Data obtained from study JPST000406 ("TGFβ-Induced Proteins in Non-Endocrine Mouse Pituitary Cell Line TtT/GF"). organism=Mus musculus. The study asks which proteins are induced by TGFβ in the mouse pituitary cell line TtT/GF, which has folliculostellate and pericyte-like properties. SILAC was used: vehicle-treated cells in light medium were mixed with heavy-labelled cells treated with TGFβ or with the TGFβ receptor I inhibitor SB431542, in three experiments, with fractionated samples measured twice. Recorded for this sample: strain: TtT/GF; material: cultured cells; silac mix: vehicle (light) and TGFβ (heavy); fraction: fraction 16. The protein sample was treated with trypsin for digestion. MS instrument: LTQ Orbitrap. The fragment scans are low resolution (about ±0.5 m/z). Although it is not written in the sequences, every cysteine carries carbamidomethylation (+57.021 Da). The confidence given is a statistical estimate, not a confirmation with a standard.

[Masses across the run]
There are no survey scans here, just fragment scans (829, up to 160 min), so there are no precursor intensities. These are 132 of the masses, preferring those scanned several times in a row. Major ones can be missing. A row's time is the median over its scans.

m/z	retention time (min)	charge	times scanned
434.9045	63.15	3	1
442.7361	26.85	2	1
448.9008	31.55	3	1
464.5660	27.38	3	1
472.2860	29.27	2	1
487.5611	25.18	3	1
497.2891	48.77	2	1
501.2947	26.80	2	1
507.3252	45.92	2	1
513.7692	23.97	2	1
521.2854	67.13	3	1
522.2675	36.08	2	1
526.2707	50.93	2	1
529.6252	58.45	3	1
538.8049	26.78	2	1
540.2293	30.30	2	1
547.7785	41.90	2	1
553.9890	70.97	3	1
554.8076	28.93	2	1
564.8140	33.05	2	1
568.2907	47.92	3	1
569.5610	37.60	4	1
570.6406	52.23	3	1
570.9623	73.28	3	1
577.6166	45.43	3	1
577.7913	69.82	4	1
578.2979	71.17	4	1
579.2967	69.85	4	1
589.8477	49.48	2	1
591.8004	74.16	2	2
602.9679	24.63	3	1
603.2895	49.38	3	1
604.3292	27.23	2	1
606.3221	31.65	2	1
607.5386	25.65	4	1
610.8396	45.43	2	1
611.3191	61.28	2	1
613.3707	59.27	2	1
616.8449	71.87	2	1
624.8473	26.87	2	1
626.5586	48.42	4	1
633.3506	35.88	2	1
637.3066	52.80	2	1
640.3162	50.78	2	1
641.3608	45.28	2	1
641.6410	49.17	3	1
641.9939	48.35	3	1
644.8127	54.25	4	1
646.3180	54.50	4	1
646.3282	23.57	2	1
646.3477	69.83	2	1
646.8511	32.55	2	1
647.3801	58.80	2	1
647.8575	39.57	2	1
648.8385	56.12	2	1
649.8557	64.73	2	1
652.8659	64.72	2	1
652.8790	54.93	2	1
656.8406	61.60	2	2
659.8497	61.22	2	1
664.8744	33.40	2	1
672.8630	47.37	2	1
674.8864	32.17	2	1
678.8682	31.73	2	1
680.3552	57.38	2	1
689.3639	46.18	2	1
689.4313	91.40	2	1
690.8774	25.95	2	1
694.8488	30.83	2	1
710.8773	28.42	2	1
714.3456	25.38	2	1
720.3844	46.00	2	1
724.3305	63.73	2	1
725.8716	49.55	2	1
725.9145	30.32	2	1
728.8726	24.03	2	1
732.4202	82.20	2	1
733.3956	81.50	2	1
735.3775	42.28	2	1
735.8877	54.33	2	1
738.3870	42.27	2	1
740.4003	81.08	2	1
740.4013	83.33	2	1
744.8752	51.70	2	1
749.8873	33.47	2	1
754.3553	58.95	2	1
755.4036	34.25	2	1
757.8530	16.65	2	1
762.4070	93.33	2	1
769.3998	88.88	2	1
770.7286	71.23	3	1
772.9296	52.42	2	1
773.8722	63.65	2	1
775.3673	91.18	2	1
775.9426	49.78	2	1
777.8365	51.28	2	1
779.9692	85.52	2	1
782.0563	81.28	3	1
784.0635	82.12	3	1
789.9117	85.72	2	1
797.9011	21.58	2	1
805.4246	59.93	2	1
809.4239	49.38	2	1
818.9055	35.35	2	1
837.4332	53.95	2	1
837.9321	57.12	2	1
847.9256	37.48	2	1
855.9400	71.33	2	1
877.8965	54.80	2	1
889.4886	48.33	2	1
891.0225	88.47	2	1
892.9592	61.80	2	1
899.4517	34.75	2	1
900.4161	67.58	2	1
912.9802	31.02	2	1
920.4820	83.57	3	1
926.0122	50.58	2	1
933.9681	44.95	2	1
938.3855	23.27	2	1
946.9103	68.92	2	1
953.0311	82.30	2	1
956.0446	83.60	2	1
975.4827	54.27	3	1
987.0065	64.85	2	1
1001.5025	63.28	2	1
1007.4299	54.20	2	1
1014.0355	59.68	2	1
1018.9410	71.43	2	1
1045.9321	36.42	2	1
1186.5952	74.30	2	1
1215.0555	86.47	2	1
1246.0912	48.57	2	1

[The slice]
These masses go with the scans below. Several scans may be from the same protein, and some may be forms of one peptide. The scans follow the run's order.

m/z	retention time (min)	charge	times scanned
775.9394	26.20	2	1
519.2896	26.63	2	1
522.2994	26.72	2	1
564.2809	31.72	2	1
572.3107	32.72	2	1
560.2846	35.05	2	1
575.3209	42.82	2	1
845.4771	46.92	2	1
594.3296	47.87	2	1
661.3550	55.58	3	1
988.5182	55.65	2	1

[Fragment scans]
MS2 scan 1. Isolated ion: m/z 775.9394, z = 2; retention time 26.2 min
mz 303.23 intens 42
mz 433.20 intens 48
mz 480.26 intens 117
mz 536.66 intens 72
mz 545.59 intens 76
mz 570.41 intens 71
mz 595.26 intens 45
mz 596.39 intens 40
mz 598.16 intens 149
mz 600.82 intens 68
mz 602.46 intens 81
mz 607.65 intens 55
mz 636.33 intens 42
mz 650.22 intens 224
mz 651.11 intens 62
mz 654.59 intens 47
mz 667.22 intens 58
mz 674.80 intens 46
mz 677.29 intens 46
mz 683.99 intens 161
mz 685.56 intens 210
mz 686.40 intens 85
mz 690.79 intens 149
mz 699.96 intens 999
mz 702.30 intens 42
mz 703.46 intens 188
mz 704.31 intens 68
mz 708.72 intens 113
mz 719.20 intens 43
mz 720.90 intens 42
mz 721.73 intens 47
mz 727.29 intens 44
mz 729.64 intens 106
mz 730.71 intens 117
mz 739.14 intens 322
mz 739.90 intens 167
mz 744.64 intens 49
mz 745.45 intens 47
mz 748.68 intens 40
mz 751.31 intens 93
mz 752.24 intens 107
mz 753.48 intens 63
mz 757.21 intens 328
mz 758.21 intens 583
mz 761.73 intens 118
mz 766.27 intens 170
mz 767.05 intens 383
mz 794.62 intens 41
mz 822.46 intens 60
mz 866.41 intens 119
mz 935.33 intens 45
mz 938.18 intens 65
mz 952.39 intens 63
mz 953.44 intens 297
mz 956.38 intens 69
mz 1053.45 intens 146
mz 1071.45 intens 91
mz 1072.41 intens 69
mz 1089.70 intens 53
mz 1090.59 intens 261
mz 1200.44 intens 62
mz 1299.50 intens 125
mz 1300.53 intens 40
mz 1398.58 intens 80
Plausible peptides:
* LAYLHSHK[Label:13C(6)]DEVVK[Label:13C(6)] (firm, 99%)
Labelled peaks:
433.20: a4
480.26: y4
570.41: a5
595.26: y5
598.16: b5
602.46: y10(2+)
650.22: b11(2+)
667.22: b6-18
683.99: y11(2+)
699.96: b12(2+)
729.64: y6
767.05: precursor-18(2+)
822.46: b7
866.41: y7
935.33: y8-18
953.44: y8
956.38: b8
1053.45: b9-18
1071.45: b9
1090.59: y9
1200.44: b10
1299.50: b11
1300.53: b11 isotope
1398.58: b12

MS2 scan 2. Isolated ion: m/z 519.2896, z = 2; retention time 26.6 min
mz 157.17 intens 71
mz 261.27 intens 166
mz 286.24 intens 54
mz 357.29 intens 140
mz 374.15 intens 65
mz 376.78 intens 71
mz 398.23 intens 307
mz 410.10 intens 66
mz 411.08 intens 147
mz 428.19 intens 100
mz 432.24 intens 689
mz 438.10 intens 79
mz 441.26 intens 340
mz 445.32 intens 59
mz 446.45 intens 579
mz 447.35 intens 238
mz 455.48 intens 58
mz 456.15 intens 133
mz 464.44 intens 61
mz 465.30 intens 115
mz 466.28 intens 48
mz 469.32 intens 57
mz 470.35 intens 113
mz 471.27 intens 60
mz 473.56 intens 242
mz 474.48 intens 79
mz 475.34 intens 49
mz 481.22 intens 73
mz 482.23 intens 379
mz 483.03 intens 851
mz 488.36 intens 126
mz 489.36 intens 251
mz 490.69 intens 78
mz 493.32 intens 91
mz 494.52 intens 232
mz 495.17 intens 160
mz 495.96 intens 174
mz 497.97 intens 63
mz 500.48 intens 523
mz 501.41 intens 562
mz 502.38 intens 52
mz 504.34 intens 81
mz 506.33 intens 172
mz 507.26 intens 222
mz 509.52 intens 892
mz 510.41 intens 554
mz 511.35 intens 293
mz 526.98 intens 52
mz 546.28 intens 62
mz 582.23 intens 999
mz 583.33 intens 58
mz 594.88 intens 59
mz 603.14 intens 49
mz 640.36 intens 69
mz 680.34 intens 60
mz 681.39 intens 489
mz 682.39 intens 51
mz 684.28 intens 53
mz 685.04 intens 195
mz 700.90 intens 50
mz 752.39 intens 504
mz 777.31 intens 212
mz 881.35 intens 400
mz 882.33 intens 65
Plausible peptides:
* GVEAVAIHGGK (firm, 99%)
Labelled peaks:
157.17: b2
261.27: y3
286.24: b3
357.29: b4
376.78: y8(2+)
398.23: y4
428.19: a5
438.10: b5-18
441.26: y9(2+)
446.45: b10(2+)
456.15: b5
582.23: y6
583.33: y6 isotope
640.36: b7
681.39: y7
682.39: y7 isotope
752.39: y8
777.31: b8
881.35: y9
882.33: y9 isotope

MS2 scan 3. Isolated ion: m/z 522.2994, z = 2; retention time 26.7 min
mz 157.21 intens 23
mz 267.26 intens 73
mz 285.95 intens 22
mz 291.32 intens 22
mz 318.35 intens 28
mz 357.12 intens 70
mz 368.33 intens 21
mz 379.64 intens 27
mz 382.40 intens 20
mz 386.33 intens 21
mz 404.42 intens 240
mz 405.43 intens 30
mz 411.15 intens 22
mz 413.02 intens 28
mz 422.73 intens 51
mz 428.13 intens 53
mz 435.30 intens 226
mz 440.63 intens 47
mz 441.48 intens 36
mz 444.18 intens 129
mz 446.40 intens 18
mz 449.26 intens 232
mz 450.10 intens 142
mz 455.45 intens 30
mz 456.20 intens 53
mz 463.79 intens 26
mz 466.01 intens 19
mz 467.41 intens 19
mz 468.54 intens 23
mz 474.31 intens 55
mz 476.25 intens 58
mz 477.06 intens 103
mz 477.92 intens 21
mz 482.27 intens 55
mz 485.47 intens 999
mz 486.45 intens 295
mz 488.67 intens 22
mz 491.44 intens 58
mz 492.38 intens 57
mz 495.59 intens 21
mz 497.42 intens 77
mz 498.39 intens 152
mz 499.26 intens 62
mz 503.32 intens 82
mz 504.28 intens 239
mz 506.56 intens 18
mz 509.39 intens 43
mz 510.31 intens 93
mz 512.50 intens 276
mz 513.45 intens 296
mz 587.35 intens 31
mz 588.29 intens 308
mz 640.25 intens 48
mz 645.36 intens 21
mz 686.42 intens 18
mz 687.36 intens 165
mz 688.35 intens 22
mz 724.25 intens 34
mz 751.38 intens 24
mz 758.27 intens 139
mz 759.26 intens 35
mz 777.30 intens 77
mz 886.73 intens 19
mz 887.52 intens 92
Relative to scan 2, the neutral mass is about 6.02 Da heavier. Shared peaks include scan 2's b2, b3, b4, b5, b7 and b8. Moved by the same mass: scan 2's y3 to 267.26, y4 to 404.42, y6 to 588.29, y7 to 687.36, y8 to 758.27.
Plausible peptides:
* GVEAVAIHGGK[Label:13C(6)] (firm, 99%)
Labelled peaks:
157.21: b2
267.26: y3
285.95: b3
357.12: b4
404.42: y4
405.43: y4 isotope
435.30: y9-18(2+)
444.18: y9(2+)
456.20: b5
513.45: precursor-18(2+)
588.29: y6
640.25: b7
687.36: y7
688.35: y7 isotope
758.27: y8
777.30: b8
887.52: y9

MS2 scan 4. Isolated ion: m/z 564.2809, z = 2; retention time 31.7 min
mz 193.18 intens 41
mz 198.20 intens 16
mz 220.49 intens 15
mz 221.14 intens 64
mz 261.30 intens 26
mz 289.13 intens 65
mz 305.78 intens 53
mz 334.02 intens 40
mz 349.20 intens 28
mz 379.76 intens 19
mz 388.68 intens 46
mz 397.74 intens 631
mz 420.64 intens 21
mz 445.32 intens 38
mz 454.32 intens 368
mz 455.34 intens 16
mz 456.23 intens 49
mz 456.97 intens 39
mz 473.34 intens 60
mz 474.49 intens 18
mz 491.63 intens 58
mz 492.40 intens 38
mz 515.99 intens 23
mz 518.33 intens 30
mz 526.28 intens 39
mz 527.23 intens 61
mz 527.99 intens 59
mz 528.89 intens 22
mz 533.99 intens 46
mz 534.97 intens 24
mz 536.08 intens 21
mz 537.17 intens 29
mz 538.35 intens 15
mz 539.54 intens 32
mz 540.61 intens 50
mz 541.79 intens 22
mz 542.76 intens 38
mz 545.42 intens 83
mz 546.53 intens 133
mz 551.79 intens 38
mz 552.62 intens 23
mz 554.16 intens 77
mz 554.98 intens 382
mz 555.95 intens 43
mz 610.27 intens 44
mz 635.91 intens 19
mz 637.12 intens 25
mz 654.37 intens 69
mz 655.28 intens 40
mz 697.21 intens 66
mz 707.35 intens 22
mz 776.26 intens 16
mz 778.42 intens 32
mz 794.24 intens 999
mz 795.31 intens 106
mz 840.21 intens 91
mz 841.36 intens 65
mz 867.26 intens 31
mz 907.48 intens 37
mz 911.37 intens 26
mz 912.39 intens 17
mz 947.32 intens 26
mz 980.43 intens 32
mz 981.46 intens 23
Plausible peptides:
* GYLPSHYER[Label:13C(6)] (firm, 99%)
Labelled peaks:
193.18: a2
221.14: b2
334.02: b3
397.74: y6(2+)
454.32: y7(2+)
456.23: y3-17
473.34: y3
474.49: y3 isotope
518.33: b5
554.98: precursor-18(2+)
610.27: y4
697.21: y5
794.24: y6
795.31: y6 isotope
907.48: y7
947.32: b8

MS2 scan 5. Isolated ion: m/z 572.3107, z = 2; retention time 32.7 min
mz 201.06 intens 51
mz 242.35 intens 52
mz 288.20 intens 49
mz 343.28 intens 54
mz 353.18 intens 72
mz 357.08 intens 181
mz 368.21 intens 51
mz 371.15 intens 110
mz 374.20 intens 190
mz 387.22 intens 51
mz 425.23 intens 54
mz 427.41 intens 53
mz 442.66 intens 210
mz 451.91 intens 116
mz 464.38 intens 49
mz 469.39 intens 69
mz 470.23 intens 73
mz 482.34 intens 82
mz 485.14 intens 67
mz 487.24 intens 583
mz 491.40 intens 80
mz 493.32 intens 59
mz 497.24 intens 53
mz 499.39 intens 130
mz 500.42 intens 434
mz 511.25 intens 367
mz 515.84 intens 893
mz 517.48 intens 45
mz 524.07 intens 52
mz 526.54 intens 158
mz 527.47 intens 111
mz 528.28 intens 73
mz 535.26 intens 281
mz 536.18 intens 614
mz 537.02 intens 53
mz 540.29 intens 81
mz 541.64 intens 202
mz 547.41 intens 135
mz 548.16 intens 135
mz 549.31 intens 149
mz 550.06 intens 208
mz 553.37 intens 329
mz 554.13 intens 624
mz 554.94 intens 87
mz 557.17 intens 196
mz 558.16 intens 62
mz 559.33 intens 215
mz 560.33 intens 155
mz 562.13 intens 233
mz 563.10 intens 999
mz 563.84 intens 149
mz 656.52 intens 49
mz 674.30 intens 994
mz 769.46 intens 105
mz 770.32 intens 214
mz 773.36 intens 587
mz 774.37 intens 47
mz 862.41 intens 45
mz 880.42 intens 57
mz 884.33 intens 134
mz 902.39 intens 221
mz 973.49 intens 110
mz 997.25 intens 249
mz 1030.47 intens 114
Plausible peptides:
* IGAEVYHNLK (firm, 99%)
Labelled peaks:
343.28: a4
353.18: b4-18
357.08: y3-17
371.15: b4
374.20: y3
387.22: y6(2+)
442.66: b8(2+) or y7-18(2+)
451.91: y7(2+)
470.23: b5
487.24: y8(2+)
493.32: y4-18
499.39: b9(2+)
511.25: y4
515.84: y9(2+)
563.10: precursor-18(2+)
674.30: y5
770.32: b7
773.36: y6
774.37: y6 isotope
884.33: b8
902.39: y7
973.49: y8
1030.47: y9

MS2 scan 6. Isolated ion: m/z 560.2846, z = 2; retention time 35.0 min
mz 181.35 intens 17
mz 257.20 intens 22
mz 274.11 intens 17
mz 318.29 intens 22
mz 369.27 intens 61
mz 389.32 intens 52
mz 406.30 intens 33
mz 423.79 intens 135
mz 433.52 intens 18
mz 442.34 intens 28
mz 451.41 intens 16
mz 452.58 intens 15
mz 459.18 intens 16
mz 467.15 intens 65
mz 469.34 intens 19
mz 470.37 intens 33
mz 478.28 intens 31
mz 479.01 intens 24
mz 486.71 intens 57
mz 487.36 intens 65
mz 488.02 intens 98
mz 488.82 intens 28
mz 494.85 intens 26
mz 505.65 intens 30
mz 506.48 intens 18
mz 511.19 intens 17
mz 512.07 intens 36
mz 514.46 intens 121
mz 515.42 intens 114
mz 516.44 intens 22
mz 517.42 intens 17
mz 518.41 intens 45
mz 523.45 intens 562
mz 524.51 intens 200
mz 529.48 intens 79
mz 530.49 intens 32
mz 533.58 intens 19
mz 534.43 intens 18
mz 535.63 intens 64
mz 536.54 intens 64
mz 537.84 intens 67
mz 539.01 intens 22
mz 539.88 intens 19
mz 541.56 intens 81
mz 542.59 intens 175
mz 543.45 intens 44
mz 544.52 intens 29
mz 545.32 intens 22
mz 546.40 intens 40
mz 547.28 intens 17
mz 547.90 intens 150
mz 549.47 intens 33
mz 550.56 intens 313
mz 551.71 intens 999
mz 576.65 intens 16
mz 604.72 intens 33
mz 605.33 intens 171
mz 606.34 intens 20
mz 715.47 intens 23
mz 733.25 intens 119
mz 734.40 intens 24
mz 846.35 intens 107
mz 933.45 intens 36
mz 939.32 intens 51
Plausible peptides:
* WSLQSEAHR[Label:13C(6)] (firm, 99%)
Labelled peaks:
318.29: y2
369.27: b3-18
389.32: y3
423.79: y7(2+)
518.41: y4
551.71: precursor-18(2+)
605.33: y5
606.34: y5 isotope
715.47: y6-18
733.25: y6
734.40: y6 isotope
846.35: y7
933.45: y8
939.32: b8

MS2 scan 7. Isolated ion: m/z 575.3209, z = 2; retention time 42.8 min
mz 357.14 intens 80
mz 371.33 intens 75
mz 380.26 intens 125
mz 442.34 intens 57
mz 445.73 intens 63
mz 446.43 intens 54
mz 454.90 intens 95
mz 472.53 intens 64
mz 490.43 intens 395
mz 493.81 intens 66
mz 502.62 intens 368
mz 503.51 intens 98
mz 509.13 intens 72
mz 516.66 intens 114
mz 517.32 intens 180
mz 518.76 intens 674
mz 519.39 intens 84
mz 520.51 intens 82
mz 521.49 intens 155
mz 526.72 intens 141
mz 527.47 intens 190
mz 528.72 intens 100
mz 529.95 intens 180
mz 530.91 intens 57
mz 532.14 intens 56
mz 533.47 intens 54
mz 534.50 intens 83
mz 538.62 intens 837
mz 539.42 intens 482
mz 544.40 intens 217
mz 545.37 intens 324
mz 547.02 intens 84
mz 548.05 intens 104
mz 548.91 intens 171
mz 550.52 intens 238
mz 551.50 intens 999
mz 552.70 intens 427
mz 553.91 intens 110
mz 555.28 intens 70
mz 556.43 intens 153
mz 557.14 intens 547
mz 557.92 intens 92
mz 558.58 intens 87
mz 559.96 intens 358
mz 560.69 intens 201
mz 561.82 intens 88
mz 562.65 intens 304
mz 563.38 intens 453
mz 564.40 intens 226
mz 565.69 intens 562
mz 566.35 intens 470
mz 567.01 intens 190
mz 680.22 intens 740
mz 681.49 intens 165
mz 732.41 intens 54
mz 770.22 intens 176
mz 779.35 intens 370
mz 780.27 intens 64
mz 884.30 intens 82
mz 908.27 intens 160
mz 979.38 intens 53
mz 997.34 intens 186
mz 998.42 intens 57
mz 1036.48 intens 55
Compared with scan 5, this peptide measures about 6.02 Da heavier. The peaks in common include that scan's b4, b7 and b8. Shifted by that mass: that scan's y3 to 380.26, y4 to 517.32, y5 to 680.22, y6 to 779.35, y7 to 908.27.
Plausible peptides:
* IGAEVYHNLK[Label:13C(6)] (firm, 99%)
Labelled peaks:
371.33: b4
380.26: y3
445.73: y7-18(2+)
454.90: y7(2+)
490.43: y8(2+)
517.32: y4
518.76: y9(2+)
566.35: precursor-18(2+)
680.22: y5
770.22: b7
779.35: y6
780.27: y6 isotope
884.30: b8
908.27: y7
997.34: b9
998.42: b9 isotope
1036.48: y9

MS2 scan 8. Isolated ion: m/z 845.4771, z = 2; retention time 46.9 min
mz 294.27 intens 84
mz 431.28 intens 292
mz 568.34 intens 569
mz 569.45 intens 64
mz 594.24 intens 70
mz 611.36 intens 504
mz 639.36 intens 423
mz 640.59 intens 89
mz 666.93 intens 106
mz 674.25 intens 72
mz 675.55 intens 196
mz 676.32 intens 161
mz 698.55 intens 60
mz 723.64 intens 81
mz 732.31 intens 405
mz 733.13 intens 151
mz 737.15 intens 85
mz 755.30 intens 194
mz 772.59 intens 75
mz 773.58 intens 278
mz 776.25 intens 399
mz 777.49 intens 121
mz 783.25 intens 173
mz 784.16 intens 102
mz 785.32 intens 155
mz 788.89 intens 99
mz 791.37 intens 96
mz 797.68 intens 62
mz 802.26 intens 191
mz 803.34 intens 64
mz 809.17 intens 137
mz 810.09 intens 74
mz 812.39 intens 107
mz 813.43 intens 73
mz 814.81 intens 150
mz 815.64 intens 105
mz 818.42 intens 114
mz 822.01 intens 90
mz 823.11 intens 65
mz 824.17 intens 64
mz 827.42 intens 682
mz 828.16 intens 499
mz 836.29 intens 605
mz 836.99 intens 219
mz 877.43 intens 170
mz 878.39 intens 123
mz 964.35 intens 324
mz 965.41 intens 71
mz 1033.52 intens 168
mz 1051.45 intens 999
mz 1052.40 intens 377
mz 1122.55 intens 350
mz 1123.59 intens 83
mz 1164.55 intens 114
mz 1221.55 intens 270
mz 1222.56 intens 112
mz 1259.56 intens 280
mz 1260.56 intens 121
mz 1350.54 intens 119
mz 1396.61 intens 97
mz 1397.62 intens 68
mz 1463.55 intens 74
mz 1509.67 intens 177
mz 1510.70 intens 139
Plausible peptides:
* LLLEGISSTHAHHLR[Label:13C(6)] (firm, 99%)
Labelled peaks:
294.27: y2
431.28: y3
568.34: y4
569.45: y4 isotope
611.36: y11(2+) or a6
639.36: b6 or y5
666.93: y12-18(2+)
732.31: y13(2+)
755.30: b14(2+)
776.25: y6
788.89: y14(2+)
836.29: precursor-18(2+)
877.43: y7
878.39: y7 isotope
964.35: y8
965.41: y8 isotope
1033.52: b10-18
1051.45: y9
1052.40: y9 isotope
1122.55: b11
1123.59: b11 isotope
1164.55: y10
1221.55: y11
1222.56: y11 isotope
1259.56: b12
1260.56: b12 isotope
1350.54: y12
1396.61: b13
1397.62: b13 isotope
1463.55: y13
1509.67: b14
1510.70: b14 isotope

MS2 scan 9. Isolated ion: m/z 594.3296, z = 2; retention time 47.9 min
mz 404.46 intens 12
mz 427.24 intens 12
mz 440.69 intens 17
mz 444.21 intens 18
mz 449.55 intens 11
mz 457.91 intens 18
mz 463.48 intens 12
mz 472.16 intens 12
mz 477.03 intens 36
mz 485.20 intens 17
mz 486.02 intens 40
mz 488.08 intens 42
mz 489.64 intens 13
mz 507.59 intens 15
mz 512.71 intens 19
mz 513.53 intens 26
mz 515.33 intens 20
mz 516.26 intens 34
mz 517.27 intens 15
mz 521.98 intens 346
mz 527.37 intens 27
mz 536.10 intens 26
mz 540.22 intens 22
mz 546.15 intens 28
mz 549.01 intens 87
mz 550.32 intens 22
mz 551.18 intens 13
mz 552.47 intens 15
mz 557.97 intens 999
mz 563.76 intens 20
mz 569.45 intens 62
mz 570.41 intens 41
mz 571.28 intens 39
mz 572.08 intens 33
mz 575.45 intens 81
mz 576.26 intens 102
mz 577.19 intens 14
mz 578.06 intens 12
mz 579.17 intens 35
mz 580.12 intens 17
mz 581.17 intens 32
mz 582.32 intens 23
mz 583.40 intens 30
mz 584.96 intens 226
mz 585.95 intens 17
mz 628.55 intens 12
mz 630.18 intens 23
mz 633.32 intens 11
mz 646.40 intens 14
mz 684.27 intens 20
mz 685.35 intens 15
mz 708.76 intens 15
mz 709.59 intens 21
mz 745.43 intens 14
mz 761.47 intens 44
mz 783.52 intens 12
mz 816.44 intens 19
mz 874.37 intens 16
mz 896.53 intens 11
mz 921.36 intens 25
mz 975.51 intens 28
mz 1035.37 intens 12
Plausible peptides:
* VITLMDAPGHK[Label:13C(6)] (firm, 99%)
Labelled peaks:
515.33: y5
540.22: b5-18
584.96: precursor-18(2+)
761.47: y7
975.51: y9

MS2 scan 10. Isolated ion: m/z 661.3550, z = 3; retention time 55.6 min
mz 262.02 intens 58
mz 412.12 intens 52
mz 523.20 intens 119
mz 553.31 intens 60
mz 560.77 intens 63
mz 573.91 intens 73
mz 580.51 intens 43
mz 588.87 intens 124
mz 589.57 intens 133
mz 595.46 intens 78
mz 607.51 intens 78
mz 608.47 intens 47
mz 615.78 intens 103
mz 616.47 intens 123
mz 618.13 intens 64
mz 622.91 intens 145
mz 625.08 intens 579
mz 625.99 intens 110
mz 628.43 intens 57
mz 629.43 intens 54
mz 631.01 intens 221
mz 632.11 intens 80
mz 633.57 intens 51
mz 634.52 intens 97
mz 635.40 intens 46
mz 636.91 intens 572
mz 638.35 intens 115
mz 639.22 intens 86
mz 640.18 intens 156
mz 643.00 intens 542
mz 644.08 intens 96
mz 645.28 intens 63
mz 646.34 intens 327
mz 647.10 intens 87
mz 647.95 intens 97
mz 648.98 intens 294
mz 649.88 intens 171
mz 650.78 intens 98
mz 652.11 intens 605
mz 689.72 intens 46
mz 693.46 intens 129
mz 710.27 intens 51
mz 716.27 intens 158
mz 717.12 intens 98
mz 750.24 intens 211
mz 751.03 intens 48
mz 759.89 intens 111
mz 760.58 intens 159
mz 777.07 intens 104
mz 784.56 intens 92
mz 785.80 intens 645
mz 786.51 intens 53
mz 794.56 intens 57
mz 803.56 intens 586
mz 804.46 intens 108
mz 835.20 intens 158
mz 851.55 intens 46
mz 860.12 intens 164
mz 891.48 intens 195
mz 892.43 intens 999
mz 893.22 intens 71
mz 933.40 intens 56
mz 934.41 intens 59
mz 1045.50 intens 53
Plausible peptides:
* VVNVANLGAVPSSQDNVHR[Label:13C(6)] (firm, 99%)
Labelled peaks:
412.12: b4
523.20: y9(2+)
636.91: y12(2+)
646.34: y5
693.46: y13(2+) or b7-17
710.27: b7
750.24: y14(2+) or b8-17
777.07: y15-18(2+)
785.80: y15(2+)
892.43: y17(2+)
1045.50: y9

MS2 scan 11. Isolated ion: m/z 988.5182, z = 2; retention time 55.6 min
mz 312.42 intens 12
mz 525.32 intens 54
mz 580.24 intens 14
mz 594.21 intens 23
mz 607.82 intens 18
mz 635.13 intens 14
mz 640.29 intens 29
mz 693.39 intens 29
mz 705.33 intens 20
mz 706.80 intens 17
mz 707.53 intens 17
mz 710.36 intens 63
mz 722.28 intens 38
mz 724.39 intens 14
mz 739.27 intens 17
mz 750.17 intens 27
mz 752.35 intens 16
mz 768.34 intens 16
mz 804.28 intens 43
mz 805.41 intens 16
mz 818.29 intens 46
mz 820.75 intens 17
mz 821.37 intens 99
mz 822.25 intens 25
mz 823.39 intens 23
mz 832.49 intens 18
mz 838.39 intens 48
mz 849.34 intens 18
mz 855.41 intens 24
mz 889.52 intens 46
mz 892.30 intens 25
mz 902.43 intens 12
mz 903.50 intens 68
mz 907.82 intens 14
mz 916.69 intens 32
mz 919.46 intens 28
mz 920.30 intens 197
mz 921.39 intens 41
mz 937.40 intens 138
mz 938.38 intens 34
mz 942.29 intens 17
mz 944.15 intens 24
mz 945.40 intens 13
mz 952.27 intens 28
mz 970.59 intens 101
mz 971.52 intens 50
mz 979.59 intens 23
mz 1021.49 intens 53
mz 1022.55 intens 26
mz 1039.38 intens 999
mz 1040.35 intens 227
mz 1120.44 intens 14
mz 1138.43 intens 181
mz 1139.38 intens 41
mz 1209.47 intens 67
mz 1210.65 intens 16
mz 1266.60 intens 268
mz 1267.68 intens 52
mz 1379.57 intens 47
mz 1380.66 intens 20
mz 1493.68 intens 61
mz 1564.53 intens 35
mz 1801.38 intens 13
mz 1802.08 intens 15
Relative to scan 10, this peptide measures about 6.02 Da lighter. Recurring here: that scan's b7. Moved by the same mass, divided by the ion's charge: that scan's y5 to 640.29, y9 to 1039.38, y17(2+) to 889.52.
Plausible peptides:
* VVNVANLGAVPSSQDNVHR (firm, 99%)
Labelled peaks:
525.32: y4
580.24: b6-17
640.29: y5
693.39: b7-17
710.36: b7
768.34: y6
821.37: b9-17
822.25: b9-17 isotope
838.39: b9
855.41: y7
889.52: y17(2+)
919.46: b10-18
920.30: b10-17
921.39: b10-17 isotope
937.40: b10
938.38: b10 isotope
942.29: y8
979.59: precursor-18(2+)
1021.49: y9-18
1022.55: y9-18 isotope
1039.38: y9
1040.35: y9 isotope
1120.44: y10-18
1138.43: y10
1139.38: y10 isotope
1209.47: y11
1210.65: y11 isotope
1266.60: y12
1267.68: y12 isotope
1379.57: y13
1380.66: y13 isotope
1493.68: y14
1564.53: y15

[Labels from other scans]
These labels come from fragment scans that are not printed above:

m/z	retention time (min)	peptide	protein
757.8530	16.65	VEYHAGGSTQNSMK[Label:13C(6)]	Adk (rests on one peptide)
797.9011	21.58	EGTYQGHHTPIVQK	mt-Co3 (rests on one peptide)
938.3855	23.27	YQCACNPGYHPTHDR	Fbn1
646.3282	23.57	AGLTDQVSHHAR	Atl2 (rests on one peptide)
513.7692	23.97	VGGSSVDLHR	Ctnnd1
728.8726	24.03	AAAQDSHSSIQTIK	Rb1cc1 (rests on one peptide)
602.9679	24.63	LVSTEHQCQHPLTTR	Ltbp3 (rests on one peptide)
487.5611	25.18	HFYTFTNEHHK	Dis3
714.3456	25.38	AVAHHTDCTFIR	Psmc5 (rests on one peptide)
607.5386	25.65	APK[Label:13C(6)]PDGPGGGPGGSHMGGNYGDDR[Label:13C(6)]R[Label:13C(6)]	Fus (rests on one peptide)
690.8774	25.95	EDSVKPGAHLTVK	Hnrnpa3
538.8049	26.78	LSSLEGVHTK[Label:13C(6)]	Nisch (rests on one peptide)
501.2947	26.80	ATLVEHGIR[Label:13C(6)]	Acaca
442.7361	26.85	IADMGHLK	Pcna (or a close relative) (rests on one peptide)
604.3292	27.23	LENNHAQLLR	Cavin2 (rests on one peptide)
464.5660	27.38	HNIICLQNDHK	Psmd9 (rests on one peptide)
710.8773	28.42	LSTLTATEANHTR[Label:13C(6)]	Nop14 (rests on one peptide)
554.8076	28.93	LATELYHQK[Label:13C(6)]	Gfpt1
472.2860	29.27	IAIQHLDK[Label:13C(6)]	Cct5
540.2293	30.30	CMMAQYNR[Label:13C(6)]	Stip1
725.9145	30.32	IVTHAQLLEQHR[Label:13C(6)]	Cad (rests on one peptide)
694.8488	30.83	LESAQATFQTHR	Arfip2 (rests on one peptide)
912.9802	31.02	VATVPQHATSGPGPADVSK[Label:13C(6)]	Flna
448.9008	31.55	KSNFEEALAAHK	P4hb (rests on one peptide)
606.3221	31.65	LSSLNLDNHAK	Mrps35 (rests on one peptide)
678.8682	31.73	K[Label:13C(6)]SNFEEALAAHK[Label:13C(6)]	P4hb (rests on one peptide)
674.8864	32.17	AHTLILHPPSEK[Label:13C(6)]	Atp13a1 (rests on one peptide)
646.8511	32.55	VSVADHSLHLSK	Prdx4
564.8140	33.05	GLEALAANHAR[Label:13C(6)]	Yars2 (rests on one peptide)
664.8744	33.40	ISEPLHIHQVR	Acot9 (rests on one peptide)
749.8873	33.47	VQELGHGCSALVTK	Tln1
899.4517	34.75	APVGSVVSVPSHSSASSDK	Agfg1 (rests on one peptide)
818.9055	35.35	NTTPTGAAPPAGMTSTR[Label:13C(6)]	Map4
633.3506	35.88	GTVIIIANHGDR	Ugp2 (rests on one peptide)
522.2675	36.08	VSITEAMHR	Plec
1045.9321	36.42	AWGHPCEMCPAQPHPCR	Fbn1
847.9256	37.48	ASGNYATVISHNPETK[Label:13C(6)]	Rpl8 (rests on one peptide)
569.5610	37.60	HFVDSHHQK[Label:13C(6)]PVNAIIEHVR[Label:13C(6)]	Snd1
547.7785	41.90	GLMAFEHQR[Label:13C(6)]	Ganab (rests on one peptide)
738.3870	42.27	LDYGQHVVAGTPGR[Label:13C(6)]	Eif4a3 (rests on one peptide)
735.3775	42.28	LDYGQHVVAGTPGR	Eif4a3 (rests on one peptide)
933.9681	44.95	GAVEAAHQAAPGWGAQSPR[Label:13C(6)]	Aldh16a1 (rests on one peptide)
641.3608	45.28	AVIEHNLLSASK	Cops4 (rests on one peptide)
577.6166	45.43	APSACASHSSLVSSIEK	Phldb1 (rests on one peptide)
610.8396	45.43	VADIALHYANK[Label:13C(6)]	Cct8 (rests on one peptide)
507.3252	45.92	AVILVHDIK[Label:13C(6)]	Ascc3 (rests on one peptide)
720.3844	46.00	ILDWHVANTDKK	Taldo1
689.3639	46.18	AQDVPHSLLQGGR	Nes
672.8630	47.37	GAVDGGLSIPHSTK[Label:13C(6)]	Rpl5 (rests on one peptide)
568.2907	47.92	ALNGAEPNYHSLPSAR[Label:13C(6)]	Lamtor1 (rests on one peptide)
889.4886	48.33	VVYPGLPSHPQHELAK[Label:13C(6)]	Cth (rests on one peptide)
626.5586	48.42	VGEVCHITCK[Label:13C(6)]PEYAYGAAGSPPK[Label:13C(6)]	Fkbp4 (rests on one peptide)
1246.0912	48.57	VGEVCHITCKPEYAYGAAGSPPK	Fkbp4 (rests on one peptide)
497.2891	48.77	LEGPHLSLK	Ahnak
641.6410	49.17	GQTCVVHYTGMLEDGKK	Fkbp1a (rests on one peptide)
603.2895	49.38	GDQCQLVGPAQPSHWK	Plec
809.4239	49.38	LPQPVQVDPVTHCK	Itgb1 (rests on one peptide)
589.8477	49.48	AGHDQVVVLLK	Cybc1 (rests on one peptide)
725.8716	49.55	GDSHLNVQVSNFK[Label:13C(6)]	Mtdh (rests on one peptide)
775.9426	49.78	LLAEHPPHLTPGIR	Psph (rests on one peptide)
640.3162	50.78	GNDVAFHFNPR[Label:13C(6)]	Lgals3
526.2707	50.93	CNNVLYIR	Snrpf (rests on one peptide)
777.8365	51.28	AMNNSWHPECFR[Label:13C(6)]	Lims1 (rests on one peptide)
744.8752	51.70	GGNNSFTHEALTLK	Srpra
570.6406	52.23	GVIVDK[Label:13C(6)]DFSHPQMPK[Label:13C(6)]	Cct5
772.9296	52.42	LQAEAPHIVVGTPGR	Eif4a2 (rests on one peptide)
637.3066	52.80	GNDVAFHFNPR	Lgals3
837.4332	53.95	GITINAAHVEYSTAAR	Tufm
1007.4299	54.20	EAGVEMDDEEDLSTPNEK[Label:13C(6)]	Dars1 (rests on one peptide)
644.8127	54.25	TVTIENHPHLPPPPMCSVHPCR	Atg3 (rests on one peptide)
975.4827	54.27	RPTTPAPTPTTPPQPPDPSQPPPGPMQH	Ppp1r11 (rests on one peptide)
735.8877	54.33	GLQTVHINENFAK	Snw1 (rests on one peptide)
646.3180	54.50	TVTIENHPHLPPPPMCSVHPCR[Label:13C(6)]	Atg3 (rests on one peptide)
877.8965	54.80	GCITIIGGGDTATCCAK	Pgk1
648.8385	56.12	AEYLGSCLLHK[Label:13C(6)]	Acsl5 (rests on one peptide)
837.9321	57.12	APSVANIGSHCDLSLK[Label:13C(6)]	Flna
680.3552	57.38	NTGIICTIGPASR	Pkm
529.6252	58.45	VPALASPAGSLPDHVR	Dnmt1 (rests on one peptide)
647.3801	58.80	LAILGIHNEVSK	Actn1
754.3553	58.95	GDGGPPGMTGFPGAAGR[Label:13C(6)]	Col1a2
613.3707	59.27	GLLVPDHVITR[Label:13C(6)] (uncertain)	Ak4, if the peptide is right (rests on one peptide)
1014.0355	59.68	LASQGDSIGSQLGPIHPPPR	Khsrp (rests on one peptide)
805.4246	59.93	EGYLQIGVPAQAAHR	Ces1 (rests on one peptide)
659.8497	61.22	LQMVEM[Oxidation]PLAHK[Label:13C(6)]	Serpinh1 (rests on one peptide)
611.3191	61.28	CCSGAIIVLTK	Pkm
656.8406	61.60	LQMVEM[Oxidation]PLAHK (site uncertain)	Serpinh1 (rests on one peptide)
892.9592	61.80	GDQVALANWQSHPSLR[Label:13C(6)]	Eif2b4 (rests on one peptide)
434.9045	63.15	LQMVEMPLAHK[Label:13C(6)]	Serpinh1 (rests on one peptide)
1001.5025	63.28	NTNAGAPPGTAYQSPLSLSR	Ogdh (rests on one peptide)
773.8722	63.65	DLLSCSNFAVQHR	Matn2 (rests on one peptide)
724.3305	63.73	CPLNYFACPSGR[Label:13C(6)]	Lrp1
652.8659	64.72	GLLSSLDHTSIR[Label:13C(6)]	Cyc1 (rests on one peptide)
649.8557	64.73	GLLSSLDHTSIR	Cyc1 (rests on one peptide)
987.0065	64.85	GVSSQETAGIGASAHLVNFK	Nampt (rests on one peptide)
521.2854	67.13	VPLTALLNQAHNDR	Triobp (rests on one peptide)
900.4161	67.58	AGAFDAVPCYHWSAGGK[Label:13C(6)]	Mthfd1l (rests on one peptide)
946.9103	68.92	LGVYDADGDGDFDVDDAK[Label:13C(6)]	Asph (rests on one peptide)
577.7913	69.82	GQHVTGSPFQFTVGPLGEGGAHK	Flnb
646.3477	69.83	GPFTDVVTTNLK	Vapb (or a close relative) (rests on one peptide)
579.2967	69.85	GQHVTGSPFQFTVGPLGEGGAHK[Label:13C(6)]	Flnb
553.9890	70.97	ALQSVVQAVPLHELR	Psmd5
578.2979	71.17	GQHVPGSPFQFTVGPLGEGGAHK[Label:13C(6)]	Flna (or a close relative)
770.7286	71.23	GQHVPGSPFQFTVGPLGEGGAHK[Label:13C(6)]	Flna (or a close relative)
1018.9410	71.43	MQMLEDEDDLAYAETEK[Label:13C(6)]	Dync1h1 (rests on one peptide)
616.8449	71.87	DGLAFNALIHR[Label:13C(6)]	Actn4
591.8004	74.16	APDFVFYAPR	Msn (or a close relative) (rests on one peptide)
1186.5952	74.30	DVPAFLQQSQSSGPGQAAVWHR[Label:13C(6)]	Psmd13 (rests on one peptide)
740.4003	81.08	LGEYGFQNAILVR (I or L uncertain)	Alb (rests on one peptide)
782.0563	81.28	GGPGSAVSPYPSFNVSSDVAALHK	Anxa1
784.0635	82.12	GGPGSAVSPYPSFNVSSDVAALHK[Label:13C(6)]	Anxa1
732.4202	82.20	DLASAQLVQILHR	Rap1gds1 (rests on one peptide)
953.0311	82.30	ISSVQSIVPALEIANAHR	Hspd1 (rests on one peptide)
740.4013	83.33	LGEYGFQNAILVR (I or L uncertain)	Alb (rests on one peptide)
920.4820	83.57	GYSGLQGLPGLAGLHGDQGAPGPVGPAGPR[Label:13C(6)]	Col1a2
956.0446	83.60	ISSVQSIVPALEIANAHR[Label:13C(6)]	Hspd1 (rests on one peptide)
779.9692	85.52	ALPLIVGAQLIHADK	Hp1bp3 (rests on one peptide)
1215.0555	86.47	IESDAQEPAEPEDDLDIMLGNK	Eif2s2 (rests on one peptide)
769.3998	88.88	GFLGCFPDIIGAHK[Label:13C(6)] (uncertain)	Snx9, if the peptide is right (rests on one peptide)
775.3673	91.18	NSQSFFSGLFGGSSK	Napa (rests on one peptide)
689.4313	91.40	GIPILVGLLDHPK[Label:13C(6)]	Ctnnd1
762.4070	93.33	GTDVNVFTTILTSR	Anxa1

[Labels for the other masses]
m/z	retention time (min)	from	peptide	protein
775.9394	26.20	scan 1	LAYLHSHK[Label:13C(6)]DEVVK[Label:13C(6)]	Iqgap1
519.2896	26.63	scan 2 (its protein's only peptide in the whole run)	GVEAVAIHGGK	Ddx41 (rests on one peptide)
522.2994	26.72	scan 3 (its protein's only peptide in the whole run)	GVEAVAIHGGK[Label:13C(6)]	Ddx41 (rests on one peptide)
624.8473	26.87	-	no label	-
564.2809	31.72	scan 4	GYLPSHYER[Label:13C(6)]	Prpf8
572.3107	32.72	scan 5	IGAEVYHNLK	Eno1
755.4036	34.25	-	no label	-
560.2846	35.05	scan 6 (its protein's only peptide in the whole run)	WSLQSEAHR[Label:13C(6)]	Fscn1 (rests on one peptide)
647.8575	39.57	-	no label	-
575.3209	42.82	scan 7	IGAEVYHNLK[Label:13C(6)]	Eno1
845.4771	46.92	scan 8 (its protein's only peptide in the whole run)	LLLEGISSTHAHHLR[Label:13C(6)]	Sh3glb1 (rests on one peptide)
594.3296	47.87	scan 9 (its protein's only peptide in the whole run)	VITLMDAPGHK[Label:13C(6)]	Hbs1l (rests on one peptide)
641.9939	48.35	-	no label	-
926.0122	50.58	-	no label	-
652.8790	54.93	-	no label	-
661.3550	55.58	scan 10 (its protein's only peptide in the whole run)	VVNVANLGAVPSSQDNVHR[Label:13C(6)]	Ap3b1 (rests on one peptide)
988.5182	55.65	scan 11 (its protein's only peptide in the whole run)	VVNVANLGAVPSSQDNVHR	Ap3b1 (rests on one peptide)
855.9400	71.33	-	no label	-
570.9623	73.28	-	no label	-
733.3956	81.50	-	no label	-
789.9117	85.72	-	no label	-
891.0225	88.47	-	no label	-